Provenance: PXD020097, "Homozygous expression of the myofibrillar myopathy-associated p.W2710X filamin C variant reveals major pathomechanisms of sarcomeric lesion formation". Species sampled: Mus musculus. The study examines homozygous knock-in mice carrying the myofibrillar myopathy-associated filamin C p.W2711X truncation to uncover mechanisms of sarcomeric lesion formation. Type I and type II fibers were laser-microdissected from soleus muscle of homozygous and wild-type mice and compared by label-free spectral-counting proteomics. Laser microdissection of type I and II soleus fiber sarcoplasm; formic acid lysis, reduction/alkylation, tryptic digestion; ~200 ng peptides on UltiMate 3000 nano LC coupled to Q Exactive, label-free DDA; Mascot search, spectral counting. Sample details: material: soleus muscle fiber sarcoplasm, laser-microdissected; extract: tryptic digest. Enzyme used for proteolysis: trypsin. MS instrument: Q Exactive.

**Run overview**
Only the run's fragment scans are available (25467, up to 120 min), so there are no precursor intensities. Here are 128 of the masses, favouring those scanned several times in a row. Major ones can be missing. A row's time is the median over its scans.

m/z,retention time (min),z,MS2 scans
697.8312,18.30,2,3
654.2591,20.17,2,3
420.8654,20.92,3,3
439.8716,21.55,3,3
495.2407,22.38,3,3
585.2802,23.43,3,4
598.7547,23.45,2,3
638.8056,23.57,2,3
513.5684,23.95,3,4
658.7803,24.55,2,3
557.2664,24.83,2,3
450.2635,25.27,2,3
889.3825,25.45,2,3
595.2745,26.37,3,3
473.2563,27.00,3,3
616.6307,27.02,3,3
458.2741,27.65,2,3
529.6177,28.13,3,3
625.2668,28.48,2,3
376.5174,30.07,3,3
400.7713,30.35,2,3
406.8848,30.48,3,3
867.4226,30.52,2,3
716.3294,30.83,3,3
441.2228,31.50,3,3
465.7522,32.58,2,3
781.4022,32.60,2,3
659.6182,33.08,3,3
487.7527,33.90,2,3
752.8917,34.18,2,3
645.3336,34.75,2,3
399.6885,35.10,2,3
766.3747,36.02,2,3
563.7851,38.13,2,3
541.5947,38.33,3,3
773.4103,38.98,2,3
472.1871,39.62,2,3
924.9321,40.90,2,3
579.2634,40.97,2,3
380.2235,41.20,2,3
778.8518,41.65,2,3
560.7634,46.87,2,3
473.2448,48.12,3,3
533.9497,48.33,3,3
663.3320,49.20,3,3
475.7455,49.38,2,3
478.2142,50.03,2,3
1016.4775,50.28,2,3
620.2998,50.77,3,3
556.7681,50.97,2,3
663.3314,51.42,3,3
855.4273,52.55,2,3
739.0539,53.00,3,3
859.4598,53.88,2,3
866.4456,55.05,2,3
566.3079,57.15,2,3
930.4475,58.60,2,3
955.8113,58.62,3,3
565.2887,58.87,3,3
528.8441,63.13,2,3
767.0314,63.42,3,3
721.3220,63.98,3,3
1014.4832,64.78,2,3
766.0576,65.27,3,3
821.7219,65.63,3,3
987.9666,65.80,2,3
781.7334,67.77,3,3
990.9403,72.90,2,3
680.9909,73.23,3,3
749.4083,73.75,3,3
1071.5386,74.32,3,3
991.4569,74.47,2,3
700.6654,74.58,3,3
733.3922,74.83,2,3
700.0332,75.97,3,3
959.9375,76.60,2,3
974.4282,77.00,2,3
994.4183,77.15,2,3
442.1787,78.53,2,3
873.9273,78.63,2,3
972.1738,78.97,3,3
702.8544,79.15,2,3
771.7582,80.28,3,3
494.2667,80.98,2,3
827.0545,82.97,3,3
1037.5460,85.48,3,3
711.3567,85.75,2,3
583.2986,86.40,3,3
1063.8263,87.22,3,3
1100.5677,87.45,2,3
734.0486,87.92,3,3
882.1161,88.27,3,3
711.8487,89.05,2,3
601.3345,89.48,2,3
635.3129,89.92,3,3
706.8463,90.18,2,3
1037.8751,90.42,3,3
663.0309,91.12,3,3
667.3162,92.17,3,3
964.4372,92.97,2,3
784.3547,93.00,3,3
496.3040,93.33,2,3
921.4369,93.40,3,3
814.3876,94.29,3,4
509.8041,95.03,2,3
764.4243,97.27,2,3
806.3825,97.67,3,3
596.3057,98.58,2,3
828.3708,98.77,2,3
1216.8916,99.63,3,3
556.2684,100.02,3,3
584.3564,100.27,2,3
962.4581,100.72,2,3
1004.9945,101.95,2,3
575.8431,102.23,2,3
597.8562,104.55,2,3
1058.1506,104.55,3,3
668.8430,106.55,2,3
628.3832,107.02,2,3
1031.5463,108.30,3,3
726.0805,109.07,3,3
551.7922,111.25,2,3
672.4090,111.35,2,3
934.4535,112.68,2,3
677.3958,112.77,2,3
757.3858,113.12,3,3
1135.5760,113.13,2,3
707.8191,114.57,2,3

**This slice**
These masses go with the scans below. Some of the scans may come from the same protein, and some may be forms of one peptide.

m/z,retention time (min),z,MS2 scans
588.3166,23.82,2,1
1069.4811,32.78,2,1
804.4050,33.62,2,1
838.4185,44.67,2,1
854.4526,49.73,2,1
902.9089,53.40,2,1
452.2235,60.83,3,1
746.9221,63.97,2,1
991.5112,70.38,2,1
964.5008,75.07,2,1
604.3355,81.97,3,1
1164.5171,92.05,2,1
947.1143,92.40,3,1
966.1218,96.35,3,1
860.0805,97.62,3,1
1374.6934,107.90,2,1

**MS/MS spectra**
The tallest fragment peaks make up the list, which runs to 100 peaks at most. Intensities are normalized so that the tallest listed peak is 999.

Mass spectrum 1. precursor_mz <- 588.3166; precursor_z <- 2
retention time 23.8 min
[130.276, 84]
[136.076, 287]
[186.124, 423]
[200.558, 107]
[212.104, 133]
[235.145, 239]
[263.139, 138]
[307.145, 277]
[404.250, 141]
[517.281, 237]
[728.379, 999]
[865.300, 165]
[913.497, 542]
Marked peaks: 307.15 -> y2; 517.28 -> y4; 728.38 -> y6; 913.50 -> y8; 263.14 -> b2; 235.15 -> a2; 186.12 -> GK internal; 212.10 -> PN internal; 136.08 -> immonium Y
Top candidate: VYGKPNPIC[Carbamidomethyl]K
Est. probability: 0.85
Source protein: Titin (Ttn, A2ASS6)

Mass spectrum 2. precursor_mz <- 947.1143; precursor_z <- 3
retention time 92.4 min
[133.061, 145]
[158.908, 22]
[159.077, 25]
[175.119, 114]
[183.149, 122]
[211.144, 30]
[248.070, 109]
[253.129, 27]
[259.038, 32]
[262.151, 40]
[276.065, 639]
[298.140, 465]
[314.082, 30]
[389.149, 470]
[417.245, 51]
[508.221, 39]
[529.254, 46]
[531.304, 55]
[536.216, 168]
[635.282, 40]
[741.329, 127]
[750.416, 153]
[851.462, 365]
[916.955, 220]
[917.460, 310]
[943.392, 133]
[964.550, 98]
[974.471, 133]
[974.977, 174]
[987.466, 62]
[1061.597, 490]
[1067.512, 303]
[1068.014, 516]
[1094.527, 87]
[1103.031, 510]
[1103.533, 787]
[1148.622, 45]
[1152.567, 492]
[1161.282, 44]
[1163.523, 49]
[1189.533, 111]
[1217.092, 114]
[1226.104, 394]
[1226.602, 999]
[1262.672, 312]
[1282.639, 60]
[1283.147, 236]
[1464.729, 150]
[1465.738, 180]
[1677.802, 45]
Marked peaks: 175.12 -> y1; 417.25 -> y3; 750.42 -> y6; 851.46 -> y7; 964.55 -> y8; 1061.60 -> y9; 531.30 -> y9^2+; 1148.62 -> y10; 1262.67 -> y12; 1464.73 -> y14; 916.96 -> y17^2+; 974.47 -> y18^2+; 1067.51 -> y19^2+; 1103.03 -> y20^2+; 1152.57 -> y21^2+; 1226.10 -> y22^2+; 1282.64 -> y23^2+; 276.07 -> b2; 389.15 -> b3; 536.22 -> b4; 635.28 -> b5; 1163.52 -> b9; 1094.53 -> y20-NH3^2+; 1217.09 -> y22-H2O^2+; 248.07 -> a2; 508.22 -> a4; 159.08 -> TG internal; 183.15 -> PI-CO internal; 211.14 -> PI internal; 529.25 -> AWDR internal; 917.46 -> y17^2+ 13C; 974.98 -> y18^2+ 13C; 1068.01 -> y19^2+ 13C; 1103.53 -> y20^2+ 13C; 1226.60 -> y22^2+ 13C; 1465.74 -> y14 13C
Top candidate: DC[Carbamidomethyl]IFVAWDRPDSDGGSPITGYLIER
Est. probability: 0.99
Source protein: Titin (Ttn, A2ASS6)

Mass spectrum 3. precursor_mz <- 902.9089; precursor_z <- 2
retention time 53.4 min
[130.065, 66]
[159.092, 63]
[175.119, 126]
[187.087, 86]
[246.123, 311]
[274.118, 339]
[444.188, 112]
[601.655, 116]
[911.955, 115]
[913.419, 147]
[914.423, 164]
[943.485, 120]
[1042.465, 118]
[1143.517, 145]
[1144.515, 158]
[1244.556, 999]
Marked peaks: 175.12 -> y1; 913.42 -> y7; 1042.47 -> y8; 1143.52 -> y9; 1244.56 -> y10; 274.12 -> b2; 444.19 -> b4-H2O; 246.12 -> a2; 159.09 -> immonium W; 914.42 -> y7 13C; 1144.52 -> y9 13C
Top candidate: SWSTVTTEC[Carbamidomethyl]SK[Formyl]TSFR
Est. probability: 0.30
Source protein: Titin (Ttn, A2ASS6), if the peptide is right

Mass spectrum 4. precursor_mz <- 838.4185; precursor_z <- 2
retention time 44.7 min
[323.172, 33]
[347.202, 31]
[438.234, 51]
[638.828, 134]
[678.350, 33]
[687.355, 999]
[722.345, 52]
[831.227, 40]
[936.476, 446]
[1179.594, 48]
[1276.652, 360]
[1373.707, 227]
Marked peaks: 347.20 -> y3; 936.48 -> y8; 1179.59 -> y10; 1276.65 -> y11; 638.83 -> y11^2+; 1373.71 -> y12; 687.36 -> y12^2+; 678.35 -> y12-H2O^2+; 722.35 -> b8-H2O; 438.23 -> PPSK[Formyl] internal
Top candidate: AGSSPPSK[Formyl]PTEYVTAR
Est. probability: 0.40
Source protein: Titin (Ttn, A2ASS6), if the peptide is right

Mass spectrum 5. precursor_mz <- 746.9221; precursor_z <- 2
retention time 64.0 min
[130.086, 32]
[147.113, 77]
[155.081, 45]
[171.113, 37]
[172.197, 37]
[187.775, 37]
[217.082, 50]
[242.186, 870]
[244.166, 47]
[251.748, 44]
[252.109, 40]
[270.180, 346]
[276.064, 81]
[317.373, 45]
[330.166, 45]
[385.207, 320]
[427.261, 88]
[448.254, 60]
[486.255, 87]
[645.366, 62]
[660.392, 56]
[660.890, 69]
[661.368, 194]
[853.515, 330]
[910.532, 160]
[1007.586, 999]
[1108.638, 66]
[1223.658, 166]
Marked peaks: 147.11 -> y1; 853.52 -> y8; 427.26 -> y8^2+; 910.53 -> y9; 1007.59 -> y10; 1108.64 -> y11; 1223.66 -> y12; 270.18 -> b2; 385.21 -> b3; 486.26 -> b4; 130.09 -> y1-NH3; 242.19 -> a2; 155.08 -> PG internal; 217.08 -> DT internal; 330.17 -> LDT internal; 448.25 -> PGPPV internal
Top candidate: [Carbamidomethyl]-VLDTPGPPVNVTVK
Est. probability: 0.35
Source protein: Titin (Ttn, A2ASS6), if the peptide is right

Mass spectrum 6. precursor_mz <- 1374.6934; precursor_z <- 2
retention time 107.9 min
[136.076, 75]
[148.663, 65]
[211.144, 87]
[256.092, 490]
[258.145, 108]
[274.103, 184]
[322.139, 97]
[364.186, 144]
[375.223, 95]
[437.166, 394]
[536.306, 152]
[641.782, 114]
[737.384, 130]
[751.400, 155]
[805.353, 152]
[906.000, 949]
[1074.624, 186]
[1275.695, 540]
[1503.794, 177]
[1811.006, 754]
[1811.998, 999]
Marked peaks: 375.22 -> y3; 751.40 -> y6; 1074.62 -> y9; 1275.70 -> y12; 1503.79 -> y14; 1811.01 -> y17; 906.00 -> y17^2+; 274.10 -> b3; 437.17 -> b4; 258.15 -> y2-H2O; 256.09 -> b3-H2O; 805.35 -> b7-H2O; 211.14 -> PI internal; 322.14 -> SAY internal; 364.19 -> YVT internal; 536.31 -> PPIID internal; 136.08 -> immonium Y; 1812.00 -> y17 13C
Top candidate: DSAYVTWDPPIIDGGSPIINYVVEK
Est. probability: 0.90
Source protein: Titin (Ttn, A2ASS6)

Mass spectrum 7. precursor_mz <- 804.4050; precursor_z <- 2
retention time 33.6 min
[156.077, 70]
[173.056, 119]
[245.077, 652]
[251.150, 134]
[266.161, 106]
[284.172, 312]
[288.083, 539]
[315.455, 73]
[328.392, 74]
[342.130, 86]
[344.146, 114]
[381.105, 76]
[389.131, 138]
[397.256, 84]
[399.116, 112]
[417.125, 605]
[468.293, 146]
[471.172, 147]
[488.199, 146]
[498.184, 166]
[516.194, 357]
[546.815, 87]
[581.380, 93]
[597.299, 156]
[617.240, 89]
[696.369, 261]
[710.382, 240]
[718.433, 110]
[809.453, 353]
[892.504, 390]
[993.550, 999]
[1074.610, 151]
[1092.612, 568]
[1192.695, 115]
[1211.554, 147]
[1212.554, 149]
Marked peaks: 284.17 -> y2; 397.26 -> y3; 468.29 -> y4; 581.38 -> y5; 718.43 -> y6; 892.50 -> y8; 993.55 -> y9; 1092.61 -> y10; 546.82 -> y10^2+; 173.06 -> b2; 288.08 -> b3; 417.13 -> b4; 516.19 -> b5; 1211.55 -> b12; 266.16 -> y2-H2O; 1074.61 -> y10-H2O; 399.12 -> b4-H2O; 498.18 -> b5-H2O; 389.13 -> a4; 488.20 -> a5; 245.08 -> DE internal; 251.15 -> HL internal; 344.15 -> DEV internal; 1212.55 -> b12 13C
Top candidate: GDDEVVTSSHLAIHK
Est. probability: 0.99
Source protein: Titin (Ttn, A2ASS6)

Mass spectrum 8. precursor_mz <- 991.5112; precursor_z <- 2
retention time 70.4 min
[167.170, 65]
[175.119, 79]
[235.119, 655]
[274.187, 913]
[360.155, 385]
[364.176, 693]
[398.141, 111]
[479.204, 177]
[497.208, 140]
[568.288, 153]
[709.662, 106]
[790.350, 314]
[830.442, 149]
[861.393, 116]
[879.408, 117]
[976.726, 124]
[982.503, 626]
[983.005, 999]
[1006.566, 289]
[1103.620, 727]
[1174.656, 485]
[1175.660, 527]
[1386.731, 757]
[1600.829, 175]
Marked peaks: 175.12 -> y1; 274.19 -> y2; 1006.57 -> y9; 1103.62 -> y10; 1174.66 -> y11; 1386.73 -> y13; 1600.83 -> y15; 235.12 -> b2; 364.18 -> b3-H2O; 479.20 -> b4-H2O; 790.35 -> b7-H2O; 861.39 -> b8-H2O; 982.50 -> prec-H2O^2+; 360.16 -> PFD internal; 983.01 -> prec-H2O^2+ 13C; 1175.66 -> y11 13C
Top candidate: HPFDVPDAPPPPNIVDVR
Est. probability: 0.99
Source protein: Titin (Ttn, A2ASS6)

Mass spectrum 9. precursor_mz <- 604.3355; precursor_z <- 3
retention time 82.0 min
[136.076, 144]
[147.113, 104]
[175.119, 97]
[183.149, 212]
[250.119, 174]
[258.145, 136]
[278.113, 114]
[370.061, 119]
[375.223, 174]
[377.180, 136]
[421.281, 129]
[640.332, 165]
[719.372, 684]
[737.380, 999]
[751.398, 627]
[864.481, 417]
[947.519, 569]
Marked peaks: 147.11 -> y1; 375.22 -> y3; 751.40 -> y6; 864.48 -> y7; 421.28 -> b4; 737.38 -> b8; 947.52 -> b10; 258.15 -> y2-H2O; 719.37 -> b8-H2O; 250.12 -> NY-CO internal; 278.11 -> NY internal; 377.18 -> NYV internal; 136.08 -> immonium Y
Top candidate: PPIIDGGSPIINYVVEK
Est. probability: 0.90
Source protein: Titin (Ttn, A2ASS6)

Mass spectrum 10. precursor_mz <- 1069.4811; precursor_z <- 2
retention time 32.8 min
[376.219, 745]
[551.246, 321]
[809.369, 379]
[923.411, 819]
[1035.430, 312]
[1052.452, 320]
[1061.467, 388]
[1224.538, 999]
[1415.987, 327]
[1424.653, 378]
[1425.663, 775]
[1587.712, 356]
Marked peaks: 376.22 -> y3; 809.37 -> y8; 923.41 -> y9; 1052.45 -> y10; 1224.54 -> y12; 1424.65 -> y14; 1587.71 -> y15; 551.25 -> b5; 1035.43 -> y10-NH3
Top candidate: KDSGYYSLTAENSSGSDTQK
Est. probability: 0.90
Source protein: Titin (Ttn, A2ASS6)

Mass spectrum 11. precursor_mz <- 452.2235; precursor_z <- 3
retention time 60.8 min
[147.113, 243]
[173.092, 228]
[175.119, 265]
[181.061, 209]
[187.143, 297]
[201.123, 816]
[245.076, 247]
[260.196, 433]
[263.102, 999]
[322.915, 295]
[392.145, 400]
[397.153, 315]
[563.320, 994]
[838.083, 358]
Marked peaks: 147.11 -> y1; 260.20 -> y2; 563.32 -> y5; 263.10 -> b2; 392.15 -> b3; 173.09 -> TA internal; 201.12 -> VT internal; 245.08 -> DE internal
Top candidate: FDEVTAEAMTLK
Est. probability: 0.90
Source protein: Titin (Ttn, A2ASS6)

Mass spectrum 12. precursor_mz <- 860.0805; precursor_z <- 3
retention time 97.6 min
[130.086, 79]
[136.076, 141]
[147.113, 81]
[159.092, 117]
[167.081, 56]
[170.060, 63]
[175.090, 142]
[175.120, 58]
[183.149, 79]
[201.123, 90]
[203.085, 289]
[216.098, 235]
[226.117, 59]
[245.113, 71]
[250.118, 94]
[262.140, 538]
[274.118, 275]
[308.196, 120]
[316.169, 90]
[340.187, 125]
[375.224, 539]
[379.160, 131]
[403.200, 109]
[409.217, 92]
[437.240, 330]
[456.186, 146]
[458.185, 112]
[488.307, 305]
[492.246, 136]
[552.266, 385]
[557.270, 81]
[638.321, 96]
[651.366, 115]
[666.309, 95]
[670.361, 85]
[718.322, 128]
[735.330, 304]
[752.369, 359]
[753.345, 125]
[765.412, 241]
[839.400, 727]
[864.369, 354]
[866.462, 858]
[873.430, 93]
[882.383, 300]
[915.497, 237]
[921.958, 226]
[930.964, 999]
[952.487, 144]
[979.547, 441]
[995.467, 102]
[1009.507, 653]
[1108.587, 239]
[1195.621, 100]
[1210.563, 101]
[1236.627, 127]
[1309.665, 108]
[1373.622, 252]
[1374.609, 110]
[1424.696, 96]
Marked peaks: 147.11 -> y1; 262.14 -> y2; 375.22 -> y3; 488.31 -> y4; 651.37 -> y5; 765.41 -> y6; 866.46 -> y7; 979.55 -> y8; 1108.59 -> y9; 1195.62 -> y10; 1309.67 -> y12; 1424.70 -> y13; 930.96 -> y17^2+; 203.09 -> b2; 316.17 -> b3; 403.20 -> b4; 718.32 -> b6; 130.09 -> y1-NH3; 245.11 -> y2-NH3; 873.43 -> y16-H2O^2+; 921.96 -> y17-H2O^2+; 175.09 -> a2; 201.12 -> LS internal; 216.10 -> TN internal; 274.12 -> SW internal; 308.20 -> PPL internal; 340.19 -> PLE internal; 379.16 -> TNY internal; 437.24 -> EPPL internal; 492.25 -> ITNY internal; 552.27 -> PPLED internal; 136.08 -> immonium Y; 159.09 -> immonium W
Top candidate: AMLSWEPPLEDGGSEITNYIIDK
Est. probability: 0.99
Source protein: Titin (Ttn, A2ASS6)

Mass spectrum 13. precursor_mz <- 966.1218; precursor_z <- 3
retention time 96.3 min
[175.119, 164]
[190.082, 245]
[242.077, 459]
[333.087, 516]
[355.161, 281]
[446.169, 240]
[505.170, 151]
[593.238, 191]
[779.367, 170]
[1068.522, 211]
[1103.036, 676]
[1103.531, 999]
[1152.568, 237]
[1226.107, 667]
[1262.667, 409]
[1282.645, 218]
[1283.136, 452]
Marked peaks: 175.12 -> y1; 1262.67 -> y12; 1103.04 -> y20^2+; 1152.57 -> y21^2+; 1226.11 -> y22^2+; 1282.65 -> y23^2+; 333.09 -> b2; 446.17 -> b3; 593.24 -> b4; 1103.53 -> y20^2+ 13C; 1283.14 -> y23^2+ 13C
Top candidate: [Carbamidomethyl]-DC[Carbamidomethyl]IFVAWDRPDSDGGSPITGYLIER
Est. probability: 0.30
Other contenders: D[Carbamidomethyl]C[Carbamidomethyl]IFVAWDRPDSDGGSPITGYLIER [0.10]
Source protein: Titin (Ttn, A2ASS6), if the peptide is right

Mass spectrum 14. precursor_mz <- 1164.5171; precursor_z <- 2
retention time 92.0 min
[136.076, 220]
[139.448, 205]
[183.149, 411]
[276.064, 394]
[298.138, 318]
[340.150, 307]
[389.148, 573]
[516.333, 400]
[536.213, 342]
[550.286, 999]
Relative to scan 2, the neutral mass is about 511.30 Da lighter. Recurring here: scan 2's b2, b3 and b4. Shifted by that mass: scan 2's y9 to 550.29 (y5 here).
Marked peaks: 340.15 -> y3; 550.29 -> y5; 276.06 -> b2; 389.15 -> b3; 536.21 -> b4; 136.08 -> immonium Y
Top candidate: DC[Carbamidomethyl]IFVAWDRPDSDGGSPITGY
Est. probability: 0.90
Source protein: Titin (Ttn, A2ASS6)

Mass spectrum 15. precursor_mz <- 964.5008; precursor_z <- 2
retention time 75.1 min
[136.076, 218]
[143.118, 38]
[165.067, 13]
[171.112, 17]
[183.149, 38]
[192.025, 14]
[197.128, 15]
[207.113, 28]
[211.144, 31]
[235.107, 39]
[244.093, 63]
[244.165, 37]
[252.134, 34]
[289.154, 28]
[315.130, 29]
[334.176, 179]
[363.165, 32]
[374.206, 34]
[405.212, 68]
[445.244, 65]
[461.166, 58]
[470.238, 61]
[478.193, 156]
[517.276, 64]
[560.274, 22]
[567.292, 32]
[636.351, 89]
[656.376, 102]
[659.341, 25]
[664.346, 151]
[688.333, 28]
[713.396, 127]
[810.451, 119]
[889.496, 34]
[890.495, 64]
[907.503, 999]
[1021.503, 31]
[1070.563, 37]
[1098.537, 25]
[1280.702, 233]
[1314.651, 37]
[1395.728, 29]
Marked peaks: 244.17 -> y2; 656.38 -> y6; 713.40 -> y7; 810.45 -> y8; 907.50 -> y9; 1070.56 -> y10; 1280.70 -> y12; 1395.73 -> y13; 171.11 -> b2; 334.18 -> b3; 405.21 -> b4; 1021.50 -> b9; 374.21 -> y3-NH3; 445.24 -> y4-NH3; 143.12 -> a2; 183.15 -> PL-CO internal; 207.11 -> YA-CO internal; 211.14 -> PL internal; 235.11 -> YA internal; 244.09 -> QD internal; 252.13 -> PPG internal; 315.13 -> AQD internal; 363.17 -> YAQ internal; 478.19 -> YAQD internal; 517.28 -> PPGPPA internal; 567.29 -> PGPPAF internal; 136.08 -> immonium Y
Top candidate: AVYAQDPLYPPGPPAFPK
Est. probability: 0.99
Source protein: Titin (Ttn, A2ASS6)

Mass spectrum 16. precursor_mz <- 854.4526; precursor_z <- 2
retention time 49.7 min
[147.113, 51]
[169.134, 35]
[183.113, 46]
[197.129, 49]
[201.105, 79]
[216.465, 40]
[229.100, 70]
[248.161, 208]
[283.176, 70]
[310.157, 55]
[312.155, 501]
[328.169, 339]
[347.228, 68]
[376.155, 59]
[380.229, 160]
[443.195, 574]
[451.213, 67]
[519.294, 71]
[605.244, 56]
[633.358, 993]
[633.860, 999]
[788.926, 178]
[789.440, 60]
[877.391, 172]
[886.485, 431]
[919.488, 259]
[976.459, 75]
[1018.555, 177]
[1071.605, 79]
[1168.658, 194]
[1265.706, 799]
Marked peaks: 147.11 -> y1; 248.16 -> y2; 347.23 -> y3; 789.44 -> y7; 886.49 -> y8; 1071.61 -> y10; 1168.66 -> y11; 1265.71 -> y12; 633.36 -> y12^2+; 788.93 -> y15^2+; 229.10 -> b2; 328.17 -> b3; 443.20 -> b4; 310.16 -> b3-H2O; 201.11 -> a2; 169.13 -> PV-CO internal; 197.13 -> PV internal; 283.18 -> PGK internal; 312.16 -> PVD internal; 380.23 -> PPGK internal; 633.86 -> y12^2+ 13C
Top candidate: MPVDPPGKPEVVDVTK
Est. probability: 0.99
Source protein: Titin (Ttn, A2ASS6)

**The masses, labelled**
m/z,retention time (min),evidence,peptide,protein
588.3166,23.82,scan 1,VYGKPNPIC[Carbamidomethyl]K,Ttn
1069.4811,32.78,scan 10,KDSGYYSLTAENSSGSDTQK,Ttn
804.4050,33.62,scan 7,GDDEVVTSSHLAIHK,Ttn
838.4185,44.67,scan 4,AGSSPPSK[Formyl]PTEYVTAR (only a guess),"Ttn, if the peptide is right"
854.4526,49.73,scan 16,MPVDPPGKPEVVDVTK,Ttn
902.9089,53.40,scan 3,SWSTVTTEC[Carbamidomethyl]SK[Formyl]TSFR (only a guess),"Ttn, if the peptide is right"
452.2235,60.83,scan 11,FDEVTAEAMTLK,Ttn
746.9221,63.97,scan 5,[Carbamidomethyl]-VLDTPGPPVNVTVK (only a guess),"Ttn, if the peptide is right"
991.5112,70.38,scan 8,HPFDVPDAPPPPNIVDVR,Ttn
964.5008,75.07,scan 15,AVYAQDPLYPPGPPAFPK,Ttn
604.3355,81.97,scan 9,PPIIDGGSPIINYVVEK,Ttn
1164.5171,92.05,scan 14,DC[Carbamidomethyl]IFVAWDRPDSDGGSPITGY,Ttn
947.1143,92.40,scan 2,DC[Carbamidomethyl]IFVAWDRPDSDGGSPITGYLIER,Ttn
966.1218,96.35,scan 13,[Carbamidomethyl]-DC[Carbamidomethyl]IFVAWDRPDSDGGSPITGYLIER (only a guess),"Ttn, if the peptide is right"
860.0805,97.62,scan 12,AMLSWEPPLEDGGSEITNYIIDK,Ttn
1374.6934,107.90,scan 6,DSAYVTWDPPIIDGGSPIINYVVEK,Ttn

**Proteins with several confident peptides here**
- Scans 1, 2, 6, 7, 8, 9, 10, 11, 12, 14, 15 and 16: 12 peptides of Titin (Ttn, A2ASS6). These scans cover residues 20711-20720, 20724-20738, 20753-20772, 20895-20919, 20977-20992, 21194-21216, 21368-21385, 21590-21614, 21874-21885 and 21960-21977 of its 35213 residues. Scans 3, 4, 5 and 13 may belong here too.